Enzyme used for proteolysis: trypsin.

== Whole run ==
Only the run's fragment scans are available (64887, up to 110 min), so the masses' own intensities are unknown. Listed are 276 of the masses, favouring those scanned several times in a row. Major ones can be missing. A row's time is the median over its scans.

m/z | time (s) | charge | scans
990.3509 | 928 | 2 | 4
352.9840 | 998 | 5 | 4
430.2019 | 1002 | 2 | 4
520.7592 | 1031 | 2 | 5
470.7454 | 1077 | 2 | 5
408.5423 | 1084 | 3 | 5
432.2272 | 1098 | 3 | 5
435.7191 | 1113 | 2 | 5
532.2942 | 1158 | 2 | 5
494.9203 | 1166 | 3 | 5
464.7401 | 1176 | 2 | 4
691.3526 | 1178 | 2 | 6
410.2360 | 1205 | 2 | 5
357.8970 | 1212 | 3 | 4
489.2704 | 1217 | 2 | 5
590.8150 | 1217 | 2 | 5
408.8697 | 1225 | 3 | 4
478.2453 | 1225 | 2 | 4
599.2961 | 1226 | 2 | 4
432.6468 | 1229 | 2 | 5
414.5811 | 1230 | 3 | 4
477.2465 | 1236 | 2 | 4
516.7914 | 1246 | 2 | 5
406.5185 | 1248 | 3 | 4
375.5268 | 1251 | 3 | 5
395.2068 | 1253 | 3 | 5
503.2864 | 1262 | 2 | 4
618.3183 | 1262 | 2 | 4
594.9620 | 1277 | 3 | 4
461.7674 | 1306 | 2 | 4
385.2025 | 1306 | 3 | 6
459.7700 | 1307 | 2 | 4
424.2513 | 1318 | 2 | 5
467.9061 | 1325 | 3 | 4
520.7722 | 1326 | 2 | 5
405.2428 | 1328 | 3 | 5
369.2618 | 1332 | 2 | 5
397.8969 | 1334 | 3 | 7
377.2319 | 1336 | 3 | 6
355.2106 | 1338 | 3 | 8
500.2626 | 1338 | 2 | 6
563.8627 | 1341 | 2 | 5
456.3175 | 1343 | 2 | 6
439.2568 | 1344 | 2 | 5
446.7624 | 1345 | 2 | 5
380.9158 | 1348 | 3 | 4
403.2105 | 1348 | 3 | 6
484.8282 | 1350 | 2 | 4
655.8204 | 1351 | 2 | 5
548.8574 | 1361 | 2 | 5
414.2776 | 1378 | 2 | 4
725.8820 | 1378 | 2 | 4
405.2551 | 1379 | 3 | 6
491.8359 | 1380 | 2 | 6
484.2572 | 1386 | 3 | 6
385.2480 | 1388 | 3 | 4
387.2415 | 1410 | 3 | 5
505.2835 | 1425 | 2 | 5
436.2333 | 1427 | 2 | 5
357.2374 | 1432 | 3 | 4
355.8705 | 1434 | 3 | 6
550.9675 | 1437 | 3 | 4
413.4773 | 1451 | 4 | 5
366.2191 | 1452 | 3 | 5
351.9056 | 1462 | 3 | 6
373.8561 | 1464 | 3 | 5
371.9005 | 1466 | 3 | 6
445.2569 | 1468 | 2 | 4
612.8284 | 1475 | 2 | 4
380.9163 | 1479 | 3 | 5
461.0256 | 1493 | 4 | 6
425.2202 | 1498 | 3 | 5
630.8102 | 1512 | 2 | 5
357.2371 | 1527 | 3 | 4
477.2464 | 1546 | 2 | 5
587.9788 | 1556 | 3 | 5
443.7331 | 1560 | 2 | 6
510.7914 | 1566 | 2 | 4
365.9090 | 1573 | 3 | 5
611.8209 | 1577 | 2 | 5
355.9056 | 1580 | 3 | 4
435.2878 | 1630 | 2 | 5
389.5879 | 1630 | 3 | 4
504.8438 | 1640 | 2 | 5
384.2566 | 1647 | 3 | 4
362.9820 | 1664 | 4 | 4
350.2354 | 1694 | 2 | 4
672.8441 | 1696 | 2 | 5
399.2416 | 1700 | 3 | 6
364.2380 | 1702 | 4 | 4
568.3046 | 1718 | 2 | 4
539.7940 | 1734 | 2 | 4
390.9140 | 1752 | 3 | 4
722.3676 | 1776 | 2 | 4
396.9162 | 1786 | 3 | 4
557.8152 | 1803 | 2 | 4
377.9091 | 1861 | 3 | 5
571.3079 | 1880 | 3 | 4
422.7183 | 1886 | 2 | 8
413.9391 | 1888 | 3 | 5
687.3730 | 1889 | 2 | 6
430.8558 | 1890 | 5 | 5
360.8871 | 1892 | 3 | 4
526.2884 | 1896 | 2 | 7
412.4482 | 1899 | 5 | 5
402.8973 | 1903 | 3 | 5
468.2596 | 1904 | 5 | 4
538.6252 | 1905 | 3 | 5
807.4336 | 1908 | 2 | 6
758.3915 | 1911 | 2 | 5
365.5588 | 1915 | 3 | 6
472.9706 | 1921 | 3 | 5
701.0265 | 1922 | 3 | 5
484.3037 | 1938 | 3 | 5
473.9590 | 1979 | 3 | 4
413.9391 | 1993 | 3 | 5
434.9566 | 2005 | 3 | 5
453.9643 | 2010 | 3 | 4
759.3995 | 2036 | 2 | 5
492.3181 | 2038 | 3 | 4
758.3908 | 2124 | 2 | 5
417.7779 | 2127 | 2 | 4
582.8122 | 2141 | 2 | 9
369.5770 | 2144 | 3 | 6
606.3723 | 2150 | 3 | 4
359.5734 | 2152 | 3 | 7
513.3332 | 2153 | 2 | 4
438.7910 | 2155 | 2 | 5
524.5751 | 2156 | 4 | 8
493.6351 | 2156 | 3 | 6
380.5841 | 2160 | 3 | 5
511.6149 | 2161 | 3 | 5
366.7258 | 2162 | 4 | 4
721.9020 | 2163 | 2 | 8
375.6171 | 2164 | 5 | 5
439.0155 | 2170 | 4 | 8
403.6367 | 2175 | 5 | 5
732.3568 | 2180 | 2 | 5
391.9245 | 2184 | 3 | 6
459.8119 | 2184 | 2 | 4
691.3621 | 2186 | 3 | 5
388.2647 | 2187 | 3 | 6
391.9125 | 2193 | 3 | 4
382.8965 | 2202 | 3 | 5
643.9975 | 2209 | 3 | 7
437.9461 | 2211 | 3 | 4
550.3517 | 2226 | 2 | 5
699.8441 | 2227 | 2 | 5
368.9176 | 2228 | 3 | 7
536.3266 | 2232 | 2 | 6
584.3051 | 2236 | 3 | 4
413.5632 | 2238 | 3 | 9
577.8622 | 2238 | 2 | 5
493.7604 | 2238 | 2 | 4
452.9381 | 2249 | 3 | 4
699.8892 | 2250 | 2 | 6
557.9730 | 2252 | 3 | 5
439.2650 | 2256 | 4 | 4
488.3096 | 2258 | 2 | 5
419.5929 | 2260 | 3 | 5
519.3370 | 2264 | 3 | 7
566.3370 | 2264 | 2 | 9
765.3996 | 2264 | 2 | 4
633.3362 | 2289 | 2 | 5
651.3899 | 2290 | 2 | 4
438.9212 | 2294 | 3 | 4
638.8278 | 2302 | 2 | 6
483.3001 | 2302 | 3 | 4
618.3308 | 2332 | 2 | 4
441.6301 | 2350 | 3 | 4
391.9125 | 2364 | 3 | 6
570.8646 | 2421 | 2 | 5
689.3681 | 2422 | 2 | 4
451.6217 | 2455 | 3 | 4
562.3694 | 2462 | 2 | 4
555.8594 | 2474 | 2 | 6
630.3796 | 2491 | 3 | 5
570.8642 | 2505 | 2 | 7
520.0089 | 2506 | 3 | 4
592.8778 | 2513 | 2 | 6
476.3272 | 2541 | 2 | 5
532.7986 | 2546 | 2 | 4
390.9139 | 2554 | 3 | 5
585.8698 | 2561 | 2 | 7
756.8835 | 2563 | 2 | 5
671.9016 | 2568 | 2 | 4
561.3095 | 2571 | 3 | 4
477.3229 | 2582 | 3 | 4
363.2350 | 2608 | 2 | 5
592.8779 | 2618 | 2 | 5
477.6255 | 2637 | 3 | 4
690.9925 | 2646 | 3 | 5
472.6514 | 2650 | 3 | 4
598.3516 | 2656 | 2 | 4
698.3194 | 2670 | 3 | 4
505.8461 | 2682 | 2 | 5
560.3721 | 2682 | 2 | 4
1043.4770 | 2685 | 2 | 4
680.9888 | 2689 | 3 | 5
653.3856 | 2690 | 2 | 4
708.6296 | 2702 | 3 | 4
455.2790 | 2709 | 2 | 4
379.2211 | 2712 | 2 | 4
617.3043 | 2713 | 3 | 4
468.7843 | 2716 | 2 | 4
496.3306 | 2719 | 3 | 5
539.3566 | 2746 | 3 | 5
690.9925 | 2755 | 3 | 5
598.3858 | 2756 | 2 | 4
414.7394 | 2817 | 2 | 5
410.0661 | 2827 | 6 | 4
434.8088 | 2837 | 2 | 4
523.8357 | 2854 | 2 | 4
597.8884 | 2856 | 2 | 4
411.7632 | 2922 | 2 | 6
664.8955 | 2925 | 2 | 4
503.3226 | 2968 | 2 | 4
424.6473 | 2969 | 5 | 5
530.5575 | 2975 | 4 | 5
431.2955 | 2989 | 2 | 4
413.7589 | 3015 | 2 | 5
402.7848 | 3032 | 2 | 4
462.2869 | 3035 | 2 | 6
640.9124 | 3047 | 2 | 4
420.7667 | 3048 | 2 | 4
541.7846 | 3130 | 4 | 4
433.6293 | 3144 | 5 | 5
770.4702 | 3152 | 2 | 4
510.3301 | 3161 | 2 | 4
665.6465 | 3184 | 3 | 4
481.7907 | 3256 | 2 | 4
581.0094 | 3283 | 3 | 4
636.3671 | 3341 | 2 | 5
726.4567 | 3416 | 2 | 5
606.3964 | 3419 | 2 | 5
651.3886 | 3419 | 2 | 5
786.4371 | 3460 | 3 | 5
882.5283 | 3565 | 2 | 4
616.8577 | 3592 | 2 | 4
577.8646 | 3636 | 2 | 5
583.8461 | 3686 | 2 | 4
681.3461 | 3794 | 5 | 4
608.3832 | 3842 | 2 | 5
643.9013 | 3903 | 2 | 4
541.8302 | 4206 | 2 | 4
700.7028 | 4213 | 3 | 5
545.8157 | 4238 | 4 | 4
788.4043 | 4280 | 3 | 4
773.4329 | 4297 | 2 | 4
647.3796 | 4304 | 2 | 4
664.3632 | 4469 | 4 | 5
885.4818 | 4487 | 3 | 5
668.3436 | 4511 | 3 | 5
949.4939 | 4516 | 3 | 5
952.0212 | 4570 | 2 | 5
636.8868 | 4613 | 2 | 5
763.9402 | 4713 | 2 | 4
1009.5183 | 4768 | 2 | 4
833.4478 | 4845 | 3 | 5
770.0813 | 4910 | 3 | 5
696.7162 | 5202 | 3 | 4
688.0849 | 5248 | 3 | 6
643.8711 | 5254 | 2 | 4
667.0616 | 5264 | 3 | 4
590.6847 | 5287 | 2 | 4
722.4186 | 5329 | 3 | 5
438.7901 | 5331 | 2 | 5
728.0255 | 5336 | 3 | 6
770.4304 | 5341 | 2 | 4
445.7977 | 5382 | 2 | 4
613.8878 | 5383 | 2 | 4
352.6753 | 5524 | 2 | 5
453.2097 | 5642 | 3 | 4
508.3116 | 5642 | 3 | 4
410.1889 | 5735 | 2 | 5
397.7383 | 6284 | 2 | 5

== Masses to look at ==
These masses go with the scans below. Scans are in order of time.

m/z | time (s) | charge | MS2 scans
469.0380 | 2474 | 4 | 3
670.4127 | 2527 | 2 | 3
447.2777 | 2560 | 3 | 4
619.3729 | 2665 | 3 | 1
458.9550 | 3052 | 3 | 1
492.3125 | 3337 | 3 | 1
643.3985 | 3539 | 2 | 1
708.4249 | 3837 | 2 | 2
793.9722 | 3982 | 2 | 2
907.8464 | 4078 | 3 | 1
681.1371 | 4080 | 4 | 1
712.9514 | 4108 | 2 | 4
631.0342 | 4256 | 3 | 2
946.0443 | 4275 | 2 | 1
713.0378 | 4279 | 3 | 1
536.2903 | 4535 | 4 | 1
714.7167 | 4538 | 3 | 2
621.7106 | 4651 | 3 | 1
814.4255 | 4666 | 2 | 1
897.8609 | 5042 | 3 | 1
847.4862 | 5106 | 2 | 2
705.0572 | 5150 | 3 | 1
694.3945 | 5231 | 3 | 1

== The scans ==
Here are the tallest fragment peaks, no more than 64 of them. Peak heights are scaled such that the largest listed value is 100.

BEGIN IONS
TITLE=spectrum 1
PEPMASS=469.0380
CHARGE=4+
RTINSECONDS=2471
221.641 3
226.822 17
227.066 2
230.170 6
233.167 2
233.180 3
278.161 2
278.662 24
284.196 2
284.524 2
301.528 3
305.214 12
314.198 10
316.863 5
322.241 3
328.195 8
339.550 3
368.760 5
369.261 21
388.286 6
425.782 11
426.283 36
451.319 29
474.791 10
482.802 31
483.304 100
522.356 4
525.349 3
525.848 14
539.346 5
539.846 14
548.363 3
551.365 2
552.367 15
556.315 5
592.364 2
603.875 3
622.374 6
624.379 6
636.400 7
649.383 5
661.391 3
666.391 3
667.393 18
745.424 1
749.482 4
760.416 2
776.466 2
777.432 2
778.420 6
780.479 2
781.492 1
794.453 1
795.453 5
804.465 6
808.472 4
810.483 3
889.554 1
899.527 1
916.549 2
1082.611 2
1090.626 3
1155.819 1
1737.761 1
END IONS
Candidates:
1. [TMTpro]-K[TMTpro]NNLQDTK[TMTpro]: confident, 99%
Peak annotations:
whole tag 305.21
b1^2 369.26
b2^2 426.28
y1 451.32
b3-NH3^2 474.79
b3^2 483.30
b4^2 539.85
y2 552.37
b5^2 603.88
y3-H2O 649.38
b6^2 661.39
y3 667.39
y4-NH3 778.42
y4 795.45

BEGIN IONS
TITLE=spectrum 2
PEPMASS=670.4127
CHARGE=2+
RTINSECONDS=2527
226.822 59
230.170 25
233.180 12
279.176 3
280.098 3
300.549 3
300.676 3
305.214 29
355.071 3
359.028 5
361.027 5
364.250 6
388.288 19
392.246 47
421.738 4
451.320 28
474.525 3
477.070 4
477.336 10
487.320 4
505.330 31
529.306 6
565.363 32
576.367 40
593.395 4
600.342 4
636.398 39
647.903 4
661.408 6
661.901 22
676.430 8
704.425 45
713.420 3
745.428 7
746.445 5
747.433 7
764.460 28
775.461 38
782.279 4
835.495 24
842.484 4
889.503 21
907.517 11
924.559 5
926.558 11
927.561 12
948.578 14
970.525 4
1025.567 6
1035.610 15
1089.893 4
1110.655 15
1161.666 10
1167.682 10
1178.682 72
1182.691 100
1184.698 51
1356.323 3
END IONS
Candidates:
1. [TMTpro]-SLAQANK[TMTpro]: confident, 99%
Peak annotations:
whole tag 305.21
a1 364.25
b1 392.25
y1 451.32
a2 477.34
b2-H2O 487.32
b2 505.33
y2 565.36
b3 576.37
y3 636.40
p-H2O^2 661.41
p-NH3^2 661.90
a4 676.43
b4 704.43
y4-H2O 746.45
y4-NH3 747.43
y4 764.46
b5 775.46
y5 835.50
b6 889.50
y6 948.58

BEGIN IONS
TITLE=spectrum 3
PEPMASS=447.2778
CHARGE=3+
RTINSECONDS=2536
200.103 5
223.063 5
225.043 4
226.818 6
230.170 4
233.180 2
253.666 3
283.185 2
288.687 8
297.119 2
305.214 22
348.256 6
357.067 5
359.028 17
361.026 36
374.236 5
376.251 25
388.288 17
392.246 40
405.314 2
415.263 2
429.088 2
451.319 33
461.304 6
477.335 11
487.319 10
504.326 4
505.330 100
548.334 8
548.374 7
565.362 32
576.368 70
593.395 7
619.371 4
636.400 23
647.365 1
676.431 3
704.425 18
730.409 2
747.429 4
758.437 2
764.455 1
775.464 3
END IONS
Same neutral mass as scan 2, at another charge and at about the same time. Recurring here: that scan's b2, b3, b4, b5, y1, y2, y3 and y4.
Candidates:
1. [TMTpro]-SLAQANK[TMTpro]: confident, 99%
Peak annotations:
internal-AQ 200.10
y2^2 283.19
whole tag 305.21
b1 392.25
y1 451.32
a2 477.34
b2-H2O 487.32
b2 505.33
y2-NH3 548.33
a3 548.37
y2 565.36
b3 576.37
y3-NH3 619.37
y3 636.40
a4 676.43
b4 704.43
y4-NH3 747.43
b5-NH3 758.44
y4 764.46
b5 775.46

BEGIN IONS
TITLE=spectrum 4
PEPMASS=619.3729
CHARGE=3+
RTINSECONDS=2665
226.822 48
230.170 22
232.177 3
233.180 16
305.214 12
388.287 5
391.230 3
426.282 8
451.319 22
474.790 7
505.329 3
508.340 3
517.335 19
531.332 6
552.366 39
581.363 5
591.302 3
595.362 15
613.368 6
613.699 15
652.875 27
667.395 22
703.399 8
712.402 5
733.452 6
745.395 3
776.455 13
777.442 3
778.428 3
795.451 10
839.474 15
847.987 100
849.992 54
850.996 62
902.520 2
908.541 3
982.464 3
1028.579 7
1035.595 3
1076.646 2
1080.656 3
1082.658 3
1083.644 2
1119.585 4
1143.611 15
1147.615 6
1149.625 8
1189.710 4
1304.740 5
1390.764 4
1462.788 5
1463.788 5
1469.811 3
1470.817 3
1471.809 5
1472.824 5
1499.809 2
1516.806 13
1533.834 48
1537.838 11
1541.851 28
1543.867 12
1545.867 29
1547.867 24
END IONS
Relative to scan 1, the neutral mass is about 17.03 Da lighter. Shared peaks include that scan's b2^2, y1, y2, y3 and y4. Shifted by that mass, divided by the ion's charge: that scan's b3^2 to 474.79, b4^2 to 531.33, b5^2 to 595.36, b6^2 to 652.88.
Candidates:
1. [TMTpro]-K[TMTpro]NN[Ammonia-loss]LQDTK[TMTpro]: fairly confident, 85%
2. [TMTpro]-K[TMTpro]N[Ammonia-loss]NLQDTK[TMTpro]: doubtful, 5%
The site of the modification is ambiguous.
Peak annotations under the best match:
whole tag 305.21
b2^2 426.28
y1 451.32
b3^2 474.79
b4^2 531.33
y2 552.37
b5^2 595.36
p-H2O^3 613.37
p-NH3^3 613.70
b6^2 652.88
y3 667.40
b7^2 703.40
y4-H2O 777.44
y4-NH3 778.43
y4 795.45
y5 908.54
y7 1119.59
b5 1189.71
b6 1304.74

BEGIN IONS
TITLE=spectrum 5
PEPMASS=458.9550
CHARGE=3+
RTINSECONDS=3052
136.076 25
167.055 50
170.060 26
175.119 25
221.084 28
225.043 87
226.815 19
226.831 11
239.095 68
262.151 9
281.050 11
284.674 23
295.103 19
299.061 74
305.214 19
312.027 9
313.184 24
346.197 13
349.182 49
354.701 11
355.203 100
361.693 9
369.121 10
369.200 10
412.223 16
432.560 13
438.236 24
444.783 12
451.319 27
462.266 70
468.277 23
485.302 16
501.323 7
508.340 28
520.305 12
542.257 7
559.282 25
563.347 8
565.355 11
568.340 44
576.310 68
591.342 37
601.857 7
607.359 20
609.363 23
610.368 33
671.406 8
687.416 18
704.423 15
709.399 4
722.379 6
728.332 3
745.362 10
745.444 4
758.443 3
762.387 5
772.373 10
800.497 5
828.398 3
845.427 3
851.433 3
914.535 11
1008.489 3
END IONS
Candidates:
1. [TMTpro]-RNLSLLQAR: fairly confident, 90%
Peak annotations:
y1 175.12
whole tag 305.21
b5^2 444.78
b6^2 501.32
b7^2 565.36
b3-NH3 671.41
y6 687.42
b4-NH3 758.44
y7 800.50
y8 914.54

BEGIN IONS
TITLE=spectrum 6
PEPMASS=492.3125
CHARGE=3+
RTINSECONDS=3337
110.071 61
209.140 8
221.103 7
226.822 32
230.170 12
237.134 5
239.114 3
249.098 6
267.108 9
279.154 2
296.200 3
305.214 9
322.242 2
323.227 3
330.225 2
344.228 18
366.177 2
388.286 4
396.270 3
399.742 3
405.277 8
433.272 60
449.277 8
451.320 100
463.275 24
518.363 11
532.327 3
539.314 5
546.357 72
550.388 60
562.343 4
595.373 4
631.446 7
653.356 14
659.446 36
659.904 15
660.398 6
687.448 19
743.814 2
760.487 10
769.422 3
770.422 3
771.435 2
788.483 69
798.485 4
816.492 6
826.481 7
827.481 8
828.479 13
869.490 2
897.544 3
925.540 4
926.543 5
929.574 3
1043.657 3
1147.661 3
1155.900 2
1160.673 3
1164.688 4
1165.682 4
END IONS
Candidates:
1. [TMTpro]-QLLEHVK[TMTpro]: confident, 99%
Peak annotations:
immonium H 110.07
internal-HV-CO 209.14
internal-HV 237.13
internal-EH-CO 239.11
internal-EH-H2O 249.10
internal-EH 267.11
whole tag 305.21
y3^2 344.23
internal-EHV 366.18
y4-H2O^2 399.74
a1 405.28
b1 433.27
y1 451.32
b5^2 463.28
a2 518.36
b2 546.36
y2 550.39
a3 631.45
b3 659.45
y3 687.45
a4 760.49
b4 788.48
y4-H2O 798.49
y4 816.49
a5 897.54
b5 925.54
y5 929.57

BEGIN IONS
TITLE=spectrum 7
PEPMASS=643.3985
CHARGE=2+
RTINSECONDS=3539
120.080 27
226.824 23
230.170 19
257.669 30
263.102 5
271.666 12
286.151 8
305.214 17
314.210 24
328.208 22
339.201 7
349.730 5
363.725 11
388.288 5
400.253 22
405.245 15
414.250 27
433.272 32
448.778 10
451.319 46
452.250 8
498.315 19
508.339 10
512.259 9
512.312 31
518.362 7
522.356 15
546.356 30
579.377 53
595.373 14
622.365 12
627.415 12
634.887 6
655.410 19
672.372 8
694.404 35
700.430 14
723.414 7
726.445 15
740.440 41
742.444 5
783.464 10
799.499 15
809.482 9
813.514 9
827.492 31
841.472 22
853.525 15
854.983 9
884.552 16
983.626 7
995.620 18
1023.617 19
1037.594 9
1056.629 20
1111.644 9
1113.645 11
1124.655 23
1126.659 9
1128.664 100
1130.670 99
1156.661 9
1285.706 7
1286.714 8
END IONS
Candidates:
1. [TMTpro]-QLPGLAVQR: confident, 99%
Peak annotations:
y2-NH3 286.15
whole tag 305.21
b1 433.27
a2 518.36
b2 546.36
p-NH3^2 634.89
b4 700.43
y7-NH3 723.41
y7 740.44
b5 813.51
y8 853.53
b6 884.55
b7 983.63

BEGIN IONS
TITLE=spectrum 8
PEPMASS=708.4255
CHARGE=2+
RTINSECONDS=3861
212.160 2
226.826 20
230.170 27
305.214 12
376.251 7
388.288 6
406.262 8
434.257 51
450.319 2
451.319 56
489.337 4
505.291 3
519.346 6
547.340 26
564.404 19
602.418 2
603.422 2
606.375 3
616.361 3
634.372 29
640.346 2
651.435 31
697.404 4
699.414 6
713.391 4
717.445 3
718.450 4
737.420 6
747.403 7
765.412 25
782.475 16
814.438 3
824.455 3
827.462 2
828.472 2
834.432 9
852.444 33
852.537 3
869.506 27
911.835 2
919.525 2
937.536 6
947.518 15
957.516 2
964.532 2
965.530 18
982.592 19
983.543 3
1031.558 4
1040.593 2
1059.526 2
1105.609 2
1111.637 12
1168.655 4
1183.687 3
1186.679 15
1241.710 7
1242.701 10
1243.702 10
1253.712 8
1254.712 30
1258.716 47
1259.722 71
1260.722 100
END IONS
Candidates:
1. [TMTpro]-EISMSIK[TMTpro]: confident, 99%
Peak annotations:
whole tag 305.21
a1 406.26
b1 434.26
y1 451.32
a2 519.35
b2 547.34
y2 564.40
a3 606.38
b3-H2O 616.36
b3 634.37
y3 651.44
p-H2O^2 699.41
a4 737.42
b4-H2O 747.40
b4 765.41
y4 782.48
a5 824.46
b5-H2O 834.43
b5 852.44
y5 869.51
a6 937.54
b6-H2O 947.52
b6 965.53
y6 982.59

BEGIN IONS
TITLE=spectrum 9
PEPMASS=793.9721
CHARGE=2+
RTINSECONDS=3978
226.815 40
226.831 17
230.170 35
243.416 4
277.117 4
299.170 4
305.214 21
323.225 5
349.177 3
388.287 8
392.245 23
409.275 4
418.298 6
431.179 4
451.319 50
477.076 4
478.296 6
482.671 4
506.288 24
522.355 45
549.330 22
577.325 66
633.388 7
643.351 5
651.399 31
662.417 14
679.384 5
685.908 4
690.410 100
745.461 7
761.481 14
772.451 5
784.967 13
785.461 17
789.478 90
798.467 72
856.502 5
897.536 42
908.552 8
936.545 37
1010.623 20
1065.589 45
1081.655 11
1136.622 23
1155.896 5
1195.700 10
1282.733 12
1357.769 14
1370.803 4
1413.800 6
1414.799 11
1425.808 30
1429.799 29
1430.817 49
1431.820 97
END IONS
Candidates:
1. [TMTpro]-SNALVFEAK[TMTpro]: confident, 99%
Peak annotations:
internal-FE 277.12
internal-NAL 299.17
whole tag 305.21
b1 392.25
y1 451.32
a2 478.30
b2 506.29
y2 522.36
a3 549.33
b3 577.33
y3-H2O 633.39
y3 651.40
a4 662.42
b4 690.41
a5 761.48
b5-NH3 772.45
p-H2O^2 784.97
p-NH3^2 785.46
b5 789.48
y4 798.47
y5 897.54
a6 908.55
b6 936.55
y6 1010.62
b7 1065.59
y7 1081.66
b8 1136.62
y8 1195.70

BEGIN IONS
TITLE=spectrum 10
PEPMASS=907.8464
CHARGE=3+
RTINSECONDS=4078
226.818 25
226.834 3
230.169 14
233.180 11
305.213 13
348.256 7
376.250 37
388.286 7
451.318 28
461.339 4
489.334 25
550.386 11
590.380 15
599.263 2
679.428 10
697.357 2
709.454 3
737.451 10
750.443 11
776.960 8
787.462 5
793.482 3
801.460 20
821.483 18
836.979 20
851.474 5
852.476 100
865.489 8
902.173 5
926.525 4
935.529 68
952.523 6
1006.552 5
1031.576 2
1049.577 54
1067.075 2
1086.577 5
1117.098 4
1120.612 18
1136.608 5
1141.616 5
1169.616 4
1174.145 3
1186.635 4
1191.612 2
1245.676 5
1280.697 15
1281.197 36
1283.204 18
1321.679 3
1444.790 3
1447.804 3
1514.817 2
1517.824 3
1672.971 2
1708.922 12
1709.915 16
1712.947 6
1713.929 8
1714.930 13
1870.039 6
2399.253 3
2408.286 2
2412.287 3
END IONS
Candidates:
1. [TMTpro]-AITFDPGYK[TMTpro]APSGEEVK[TMTpro]: confident, 99%
Peak annotations:
whole tag 305.21
a1 348.26
b1 376.25
y1 451.32
a2 461.34
b2 489.33
y2 550.39
b3 590.38
internal-PSGEEV 599.26
y3 679.43
a4 709.45
b4 737.45
internal-PGYK[TMTpro] 750.44
y9^2 776.96
b9^2 801.46
internal-PGYK[TMTpro]A 821.48
b10^2 836.98
b5 852.48
y5 865.49
p-NH3^3 902.17
y12-H2O^2 926.53
y12^2 935.53
y6 952.52
b7 1006.55
y7 1049.58
b15^2 1086.58
y15^2 1117.10
y8 1120.61
a8 1141.62
b8 1169.62
y12 1870.04

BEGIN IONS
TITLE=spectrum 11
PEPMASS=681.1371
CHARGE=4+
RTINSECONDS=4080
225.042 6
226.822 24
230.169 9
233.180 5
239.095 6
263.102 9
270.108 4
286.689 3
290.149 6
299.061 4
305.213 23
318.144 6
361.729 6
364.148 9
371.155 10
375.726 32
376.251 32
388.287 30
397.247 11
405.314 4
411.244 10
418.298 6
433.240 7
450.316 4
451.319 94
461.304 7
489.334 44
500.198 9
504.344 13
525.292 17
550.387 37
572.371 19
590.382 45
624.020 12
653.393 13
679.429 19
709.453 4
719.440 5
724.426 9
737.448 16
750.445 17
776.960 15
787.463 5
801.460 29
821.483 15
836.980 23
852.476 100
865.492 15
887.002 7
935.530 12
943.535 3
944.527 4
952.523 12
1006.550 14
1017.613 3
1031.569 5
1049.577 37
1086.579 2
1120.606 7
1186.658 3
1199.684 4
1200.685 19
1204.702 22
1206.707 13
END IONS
Same neutral mass as scan 10, at another charge and at about the same time. Shared peaks include that scan's y2, y3, y5, y6, y7, y8, y9^2 and y12^2.
Candidates:
1. [TMTpro]-AITFDPGYK[TMTpro]APSGEEVK[TMTpro]: confident, 99%
Peak annotations:
internal-FD 263.10
internal-DPG 270.11
whole tag 305.21
internal-PGY 318.14
internal-TFD 364.15
internal-PSGE 371.16
b1 376.25
y1 451.32
b2 489.33
internal-PSGEE 500.20
internal-K[TMTpro]A 504.34
y7^2 525.29
y2 550.39
b3-H2O 572.37
b3 590.38
y12^3 624.02
internal-GYK[TMTpro] 653.39
y3 679.43
a4 709.45
b4-H2O 719.44
internal-GYK[TMTpro]A 724.43
b4 737.45
internal-PGYK[TMTpro] 750.45
y9^2 776.96
b9^2 801.46
internal-PGYK[TMTpro]A 821.48
b10^2 836.98
b5 852.48
y5 865.49
y11^2 887.00
y12^2 935.53
y6 952.52
b7 1006.55
y7-H2O 1031.57
y7 1049.58
b15^2 1086.58
y8 1120.61

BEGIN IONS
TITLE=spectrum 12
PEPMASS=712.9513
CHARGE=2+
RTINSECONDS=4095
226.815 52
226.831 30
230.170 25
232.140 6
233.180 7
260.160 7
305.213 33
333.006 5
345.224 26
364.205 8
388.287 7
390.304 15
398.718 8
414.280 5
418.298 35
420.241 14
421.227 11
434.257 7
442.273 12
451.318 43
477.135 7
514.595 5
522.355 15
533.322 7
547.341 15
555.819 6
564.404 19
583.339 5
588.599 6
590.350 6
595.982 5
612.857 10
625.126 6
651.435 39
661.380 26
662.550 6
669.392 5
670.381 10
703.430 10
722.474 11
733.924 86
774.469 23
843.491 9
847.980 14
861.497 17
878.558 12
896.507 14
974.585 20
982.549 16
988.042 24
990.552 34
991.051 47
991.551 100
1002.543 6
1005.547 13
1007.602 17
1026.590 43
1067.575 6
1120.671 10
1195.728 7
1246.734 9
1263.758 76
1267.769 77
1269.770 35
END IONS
Candidates:
1. [TMTpro]-IENISLK[TMTpro]: confident, 99%
Peak annotations:
whole tag 305.21
a1 390.30
b1 418.30
y1 451.32
b2 547.34
y2 564.40
y3 651.44
b3 661.38
b4 774.47
b5-H2O 843.49
b5 861.50
y5 878.56
b6 974.59
y6 1007.60

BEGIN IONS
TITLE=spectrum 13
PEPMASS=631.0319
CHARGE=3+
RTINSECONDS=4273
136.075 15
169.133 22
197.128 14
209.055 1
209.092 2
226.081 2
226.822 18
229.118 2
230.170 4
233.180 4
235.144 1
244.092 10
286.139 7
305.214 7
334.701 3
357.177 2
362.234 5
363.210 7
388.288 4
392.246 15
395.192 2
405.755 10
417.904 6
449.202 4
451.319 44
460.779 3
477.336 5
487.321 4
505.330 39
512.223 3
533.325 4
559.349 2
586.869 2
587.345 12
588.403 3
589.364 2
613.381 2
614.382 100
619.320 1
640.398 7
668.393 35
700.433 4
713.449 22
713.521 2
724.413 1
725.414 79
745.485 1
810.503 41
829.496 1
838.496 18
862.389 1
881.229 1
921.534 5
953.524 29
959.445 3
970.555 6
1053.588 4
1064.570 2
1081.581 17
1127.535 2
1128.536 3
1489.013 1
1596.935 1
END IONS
Candidates:
1. [TMTpro]-SLYGLDQPVYK[TMTpro]: confident, 99%
Peak annotations:
immonium Y 136.08
internal-PV-CO 169.13
internal-PV 197.13
internal-LD 229.12
internal-DQ 244.09
internal-GLD 286.14
whole tag 305.21
internal-LDQ 357.18
b1 392.25
y4^2 405.76
internal-YGLD 449.20
y1 451.32
a2 477.34
b2-H2O 487.32
b2 505.33
y2 614.38
a3 640.40
b3 668.39
y3 713.45
b4 725.41
y4 810.50
b5 838.50
y5-NH3 921.53
b6 953.52
y6 1053.59
b7 1081.58

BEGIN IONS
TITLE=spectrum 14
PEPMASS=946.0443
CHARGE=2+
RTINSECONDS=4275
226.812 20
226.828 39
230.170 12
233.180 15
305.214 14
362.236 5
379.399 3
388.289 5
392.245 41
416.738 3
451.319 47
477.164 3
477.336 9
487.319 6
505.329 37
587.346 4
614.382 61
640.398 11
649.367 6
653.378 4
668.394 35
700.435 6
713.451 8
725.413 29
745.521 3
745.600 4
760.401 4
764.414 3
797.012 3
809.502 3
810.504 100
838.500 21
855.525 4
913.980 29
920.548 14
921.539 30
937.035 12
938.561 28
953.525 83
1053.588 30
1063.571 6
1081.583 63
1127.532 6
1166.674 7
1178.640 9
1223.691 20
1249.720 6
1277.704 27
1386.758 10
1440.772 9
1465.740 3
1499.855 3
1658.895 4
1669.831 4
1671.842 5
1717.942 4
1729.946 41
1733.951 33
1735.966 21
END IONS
Same neutral mass as scan 13, in a different charge state and at about the same time. Recurring here: that scan's b5, b6, b7, y1, y2, y3, y4 and y6.
Candidates:
1. [TMTpro]-SLYGLDQPVYK[TMTpro]: confident, 99%
Peak annotations:
whole tag 305.21
b1 392.25
y1 451.32
a2 477.34
b2-H2O 487.32
b2 505.33
y2 614.38
a3 640.40
b3 668.39
y3 713.45
b4 725.41
y4 810.50
b5 838.50
y5-NH3 921.54
p-H2O^2 937.04
y5 938.56
b6 953.53
y6 1053.59
b7-H2O 1063.57
b7 1081.58
y7 1166.67
b8 1178.64
y8 1223.69
b9 1277.70
y9 1386.76
b10 1440.77

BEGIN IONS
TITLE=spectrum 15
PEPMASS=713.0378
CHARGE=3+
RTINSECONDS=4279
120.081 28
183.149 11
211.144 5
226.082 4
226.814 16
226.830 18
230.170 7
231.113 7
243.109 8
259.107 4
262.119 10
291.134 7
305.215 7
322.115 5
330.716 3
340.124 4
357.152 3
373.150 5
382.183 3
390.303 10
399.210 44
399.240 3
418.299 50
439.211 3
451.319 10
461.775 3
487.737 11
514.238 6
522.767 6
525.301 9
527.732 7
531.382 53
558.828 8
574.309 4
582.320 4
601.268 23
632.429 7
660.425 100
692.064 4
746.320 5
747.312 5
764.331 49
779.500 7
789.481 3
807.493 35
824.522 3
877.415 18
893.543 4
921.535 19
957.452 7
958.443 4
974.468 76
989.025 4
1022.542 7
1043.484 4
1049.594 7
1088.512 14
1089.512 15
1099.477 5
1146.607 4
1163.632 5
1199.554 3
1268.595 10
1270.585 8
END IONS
Candidates:
1. [TMTpro]-IIEFNQNPLYSDHSR: confident, 99%
Peak annotations:
immonium F 120.08
internal-PL-CO 183.15
internal-PL 211.14
internal-NQ 243.11
internal-FN 262.12
whole tag 305.22
internal-SDH-H2O 322.12
internal-SDH 340.12
internal-NQN 357.15
y3-NH3 382.18
a1 390.30
y3 399.21
b1 418.30
y7^2 439.21
y8^2 487.74
y4 514.24
b2 531.38
y5 601.27
a3 632.43
b3 660.43
y6-H2O 746.32
y6-NH3 747.31
y6 764.33
a4 779.50
b4-H2O 789.48
b4 807.49
y7 877.42
a5 893.54
b5 921.54
y8 974.47
b6 1049.59
y9 1088.51
y9 13C 1089.51
b7-NH3 1146.61
b7 1163.63

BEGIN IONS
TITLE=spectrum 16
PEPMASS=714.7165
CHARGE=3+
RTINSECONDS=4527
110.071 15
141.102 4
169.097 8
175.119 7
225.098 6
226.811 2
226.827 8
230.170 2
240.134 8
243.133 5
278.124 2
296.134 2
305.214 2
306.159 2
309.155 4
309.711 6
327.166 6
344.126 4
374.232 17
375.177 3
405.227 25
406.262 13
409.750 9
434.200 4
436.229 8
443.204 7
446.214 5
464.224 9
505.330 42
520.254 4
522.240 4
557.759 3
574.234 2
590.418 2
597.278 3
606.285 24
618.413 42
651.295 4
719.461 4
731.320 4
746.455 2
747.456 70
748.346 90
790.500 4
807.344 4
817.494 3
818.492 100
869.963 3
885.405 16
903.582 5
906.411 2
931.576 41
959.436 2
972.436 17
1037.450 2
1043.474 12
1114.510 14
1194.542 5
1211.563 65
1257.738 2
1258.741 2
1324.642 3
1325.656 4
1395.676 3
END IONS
Candidates:
1. [TMTpro]-TVLEALPAASHPMDVMR: confident, 99%
Peak annotations:
immonium H 110.07
internal-PA-CO 141.10
internal-PA 169.10
y1 175.12
internal-SH 225.10
internal-PAA 240.13
internal-LE 243.13
internal-ASH-H2O 278.12
internal-ASH 296.13
whole tag 305.21
y2 306.16
internal-PAAS 327.17
internal-PMD 344.13
y3 405.23
b1 406.26
y7-H2O^2 434.20
y7^2 443.20
internal-PAASH 464.22
b2 505.33
y4 520.25
y9^2 522.24
y10^2 557.76
internal-PMDVM 574.23
a3 590.42
y11-H2O^2 597.28
y11^2 606.29
b3 618.41
y5 651.30
a4 719.46
y6-NH3 731.32
b4 747.46
y6 748.35
a5 790.50
b5 818.49
y7 885.41
a6 903.58
b6 931.58
y8 972.44
y9 1043.47
y10 1114.51
y11-NH3 1194.54
y11 1211.56
b10 1257.74
b10 13C 1258.74
y12 1324.64
y12 13C 1325.66
y13 1395.68

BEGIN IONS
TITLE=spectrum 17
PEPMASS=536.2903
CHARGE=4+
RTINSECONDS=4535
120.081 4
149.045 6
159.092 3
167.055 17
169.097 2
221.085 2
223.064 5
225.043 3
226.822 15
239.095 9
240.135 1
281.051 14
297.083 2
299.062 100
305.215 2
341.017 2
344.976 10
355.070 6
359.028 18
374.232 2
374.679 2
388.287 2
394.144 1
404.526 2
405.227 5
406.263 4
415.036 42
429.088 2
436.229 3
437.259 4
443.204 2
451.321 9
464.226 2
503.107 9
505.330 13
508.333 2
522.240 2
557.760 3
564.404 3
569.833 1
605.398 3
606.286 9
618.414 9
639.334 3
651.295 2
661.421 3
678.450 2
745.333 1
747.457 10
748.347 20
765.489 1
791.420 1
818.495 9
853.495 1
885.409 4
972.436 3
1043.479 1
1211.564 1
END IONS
The same neutral mass as scan 16, in a different charge state and at about the same time. The peaks in common include that scan's y7, y7^2, y8, y9, y9^2, y10^2, y11 and y11^2.
Candidates:
1. [TMTpro]-TVLEALPAASHPMDVMR: confident, 99%
Peak annotations:
internal-PAA 240.14
whole tag 305.22
y6^2 374.68
y11^3 404.53
y3 405.23
b1 406.26
y7^2 443.20
internal-PAASH 464.23
b2 505.33
y9^2 522.24
y10^2 557.76
y11^2 606.29
b3 618.41
y5 651.30
b4 747.46
y6 748.35
b5 818.50
y7 885.41
y8 972.44
y9 1043.48
y11 1211.56

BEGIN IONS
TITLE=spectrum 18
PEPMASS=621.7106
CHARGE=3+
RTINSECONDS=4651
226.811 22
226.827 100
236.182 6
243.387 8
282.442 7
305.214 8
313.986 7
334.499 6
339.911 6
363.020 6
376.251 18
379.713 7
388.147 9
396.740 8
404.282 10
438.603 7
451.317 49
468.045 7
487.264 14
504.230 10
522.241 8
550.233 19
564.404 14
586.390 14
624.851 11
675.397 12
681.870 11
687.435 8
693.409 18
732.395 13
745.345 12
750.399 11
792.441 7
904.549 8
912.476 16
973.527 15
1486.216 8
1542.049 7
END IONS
Candidates:
1. [TMTpro]-APLTGNDLAAALK[TMTpro]: confident, 99%
Peak annotations:
whole tag 305.21
b1 376.25
internal-TGND 388.15
y1 451.32
y2 564.40
b3 586.39
b4 687.44
b7 973.53

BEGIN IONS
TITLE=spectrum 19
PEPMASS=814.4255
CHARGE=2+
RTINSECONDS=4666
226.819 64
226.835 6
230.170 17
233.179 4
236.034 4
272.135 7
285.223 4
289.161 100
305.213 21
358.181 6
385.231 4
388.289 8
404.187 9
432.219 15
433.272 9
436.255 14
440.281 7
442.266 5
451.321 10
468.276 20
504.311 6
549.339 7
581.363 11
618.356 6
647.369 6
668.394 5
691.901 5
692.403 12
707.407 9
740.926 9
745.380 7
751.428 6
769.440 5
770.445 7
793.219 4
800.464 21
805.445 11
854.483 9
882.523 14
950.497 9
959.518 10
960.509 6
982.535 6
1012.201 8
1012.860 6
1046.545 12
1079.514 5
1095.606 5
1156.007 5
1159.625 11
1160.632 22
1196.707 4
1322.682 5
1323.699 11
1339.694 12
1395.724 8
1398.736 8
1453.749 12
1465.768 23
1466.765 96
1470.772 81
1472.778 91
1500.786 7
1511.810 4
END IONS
Candidates:
1. [TMTpro]-MLSAFQLEN[Deamidated]NR: confident, 99%
Peak annotations:
y2-NH3 272.14
y2 289.16
whole tag 305.21
y3 404.19
b1 436.26
b2 549.34
b3-H2O 618.36
b4 707.41
b5 854.48
b6 982.54
y9 1079.51
b7 1095.61
b9 1339.69
b10 1453.75

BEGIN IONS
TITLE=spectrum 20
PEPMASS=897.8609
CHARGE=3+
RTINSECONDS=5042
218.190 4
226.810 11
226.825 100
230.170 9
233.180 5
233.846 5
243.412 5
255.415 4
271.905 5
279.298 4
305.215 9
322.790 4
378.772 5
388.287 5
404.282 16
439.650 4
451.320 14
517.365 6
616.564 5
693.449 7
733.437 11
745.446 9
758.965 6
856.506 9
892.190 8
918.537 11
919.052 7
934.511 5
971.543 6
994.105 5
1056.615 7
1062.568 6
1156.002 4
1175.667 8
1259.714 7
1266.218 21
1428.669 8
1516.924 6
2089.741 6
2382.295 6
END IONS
Candidates:
1. [TMTpro]-VLTDNSQILK[TMTpro]DYLEK[TMTpro]: confident, 99%
Peak annotations:
whole tag 305.22
b1 404.28
y1 451.32
b2 517.37
y3 693.45
b4 733.44
y7^2 758.97
y4 856.51
p-NH3^3 892.19
b11^2 918.54
b6 934.51
y5 971.54
b13^2 1056.62
b7 1062.57
b8 1175.67
y7 1516.92

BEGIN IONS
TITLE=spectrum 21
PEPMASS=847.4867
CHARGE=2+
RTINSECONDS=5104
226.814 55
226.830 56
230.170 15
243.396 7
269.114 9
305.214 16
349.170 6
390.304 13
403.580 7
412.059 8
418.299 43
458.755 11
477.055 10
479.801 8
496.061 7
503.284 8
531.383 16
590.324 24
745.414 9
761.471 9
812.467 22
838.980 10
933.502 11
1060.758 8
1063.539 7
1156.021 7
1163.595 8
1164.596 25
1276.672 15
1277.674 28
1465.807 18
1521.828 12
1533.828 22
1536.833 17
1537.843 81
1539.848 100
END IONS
Candidates:
1. [TMTpro]-LLTETIESLNTR: fairly confident, 90%
Peak annotations:
whole tag 305.21
a1 390.30
b1 418.30
b2 531.38
y5 590.32
b4 761.47
p-NH3^2 838.98
y8 933.50
y10 1163.60
y11 1276.67

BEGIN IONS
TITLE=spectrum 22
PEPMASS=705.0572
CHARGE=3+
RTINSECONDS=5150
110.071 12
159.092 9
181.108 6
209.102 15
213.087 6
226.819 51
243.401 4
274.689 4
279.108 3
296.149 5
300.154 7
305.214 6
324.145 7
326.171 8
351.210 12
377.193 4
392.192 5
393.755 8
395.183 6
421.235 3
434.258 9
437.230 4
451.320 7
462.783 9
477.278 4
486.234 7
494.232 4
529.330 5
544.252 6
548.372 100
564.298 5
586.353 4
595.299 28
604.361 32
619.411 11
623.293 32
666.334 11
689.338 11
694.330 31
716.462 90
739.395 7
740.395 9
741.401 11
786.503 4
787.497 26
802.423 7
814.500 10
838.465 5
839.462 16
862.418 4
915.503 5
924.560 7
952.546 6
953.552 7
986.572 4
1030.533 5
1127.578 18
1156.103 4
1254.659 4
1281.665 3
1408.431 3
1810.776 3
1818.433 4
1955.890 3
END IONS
Candidates:
1. [TMTpro]-EIGPIATPDLIQW[Dioxidation]APR: fairly confident, 85%
Peak annotations:
immonium W 159.09
whole tag 305.21
b1 434.26
b2-H2O 529.33
y4-NH3 544.25
y9^2 564.30
b3-H2O 586.35
b3 604.36
y5 689.34
a5 786.50
y6 802.42
b5 814.50
y7 915.50
b7 986.57
y8 1030.53
y9 1127.58
y11-H2O 1281.67

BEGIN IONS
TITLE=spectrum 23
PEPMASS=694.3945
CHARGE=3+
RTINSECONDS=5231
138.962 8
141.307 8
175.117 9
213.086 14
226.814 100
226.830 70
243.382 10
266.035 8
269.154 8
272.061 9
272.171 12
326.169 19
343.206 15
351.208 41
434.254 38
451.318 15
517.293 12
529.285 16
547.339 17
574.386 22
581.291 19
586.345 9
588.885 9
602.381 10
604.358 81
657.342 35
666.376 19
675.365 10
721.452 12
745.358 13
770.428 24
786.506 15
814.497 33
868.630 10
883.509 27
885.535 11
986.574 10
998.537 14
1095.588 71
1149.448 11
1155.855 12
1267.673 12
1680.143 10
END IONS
Compared with scan 22, the neutral mass is about 31.99 Da lighter. The peaks in common include that scan's b1, b3, b5 and b7. Shifted by that mass: scan 22's y5 to 657.34, y6 to 770.43, y7 to 883.51, y8 to 998.54, y9 to 1095.59.
Candidates:
1. [TMTpro]-EIGPIATPDLIQWAPR: confident, 99%
Peak annotations:
y1 175.12
internal-PD 213.09
y2 272.17
internal-PDL 326.17
y3 343.21
b1 434.25
y4 529.29
b2 547.34
b3-H2O 586.35
b3 604.36
y5 657.34
y6 770.43
b5 814.50
y7 883.51
b6 885.54
b7 986.57
y8 998.54
y9 1095.59
y11 1267.67

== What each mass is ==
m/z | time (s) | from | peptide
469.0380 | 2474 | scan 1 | [TMTpro]-K[TMTpro]NNLQDTK[TMTpro]
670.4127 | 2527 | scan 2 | [TMTpro]-SLAQANK[TMTpro]
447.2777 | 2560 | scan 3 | [TMTpro]-SLAQANK[TMTpro]
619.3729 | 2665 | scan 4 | [TMTpro]-K[TMTpro]NN[Ammonia-loss]LQDTK[TMTpro] (site uncertain)
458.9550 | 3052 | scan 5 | [TMTpro]-RNLSLLQAR
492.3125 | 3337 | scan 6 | [TMTpro]-QLLEHVK[TMTpro]
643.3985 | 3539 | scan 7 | [TMTpro]-QLPGLAVQR
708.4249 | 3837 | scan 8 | [TMTpro]-EISMSIK[TMTpro]
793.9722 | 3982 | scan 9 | [TMTpro]-SNALVFEAK[TMTpro]
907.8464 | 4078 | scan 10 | [TMTpro]-AITFDPGYK[TMTpro]APSGEEVK[TMTpro]
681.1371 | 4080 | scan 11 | [TMTpro]-AITFDPGYK[TMTpro]APSGEEVK[TMTpro]
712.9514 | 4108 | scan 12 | [TMTpro]-IENISLK[TMTpro]
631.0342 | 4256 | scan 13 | [TMTpro]-SLYGLDQPVYK[TMTpro]
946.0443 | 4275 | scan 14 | [TMTpro]-SLYGLDQPVYK[TMTpro]
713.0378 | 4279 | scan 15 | [TMTpro]-IIEFNQNPLYSDHSR
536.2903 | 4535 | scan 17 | [TMTpro]-TVLEALPAASHPMDVMR
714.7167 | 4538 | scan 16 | [TMTpro]-TVLEALPAASHPMDVMR
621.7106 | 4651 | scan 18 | [TMTpro]-APLTGNDLAAALK[TMTpro]
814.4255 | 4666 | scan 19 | [TMTpro]-MLSAFQLEN[Deamidated]NR
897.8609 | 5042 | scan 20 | [TMTpro]-VLTDNSQILK[TMTpro]DYLEK[TMTpro]
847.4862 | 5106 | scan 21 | [TMTpro]-LLTETIESLNTR
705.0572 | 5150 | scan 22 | [TMTpro]-EIGPIATPDLIQW[Dioxidation]APR
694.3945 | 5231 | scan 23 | [TMTpro]-EIGPIATPDLIQWAPR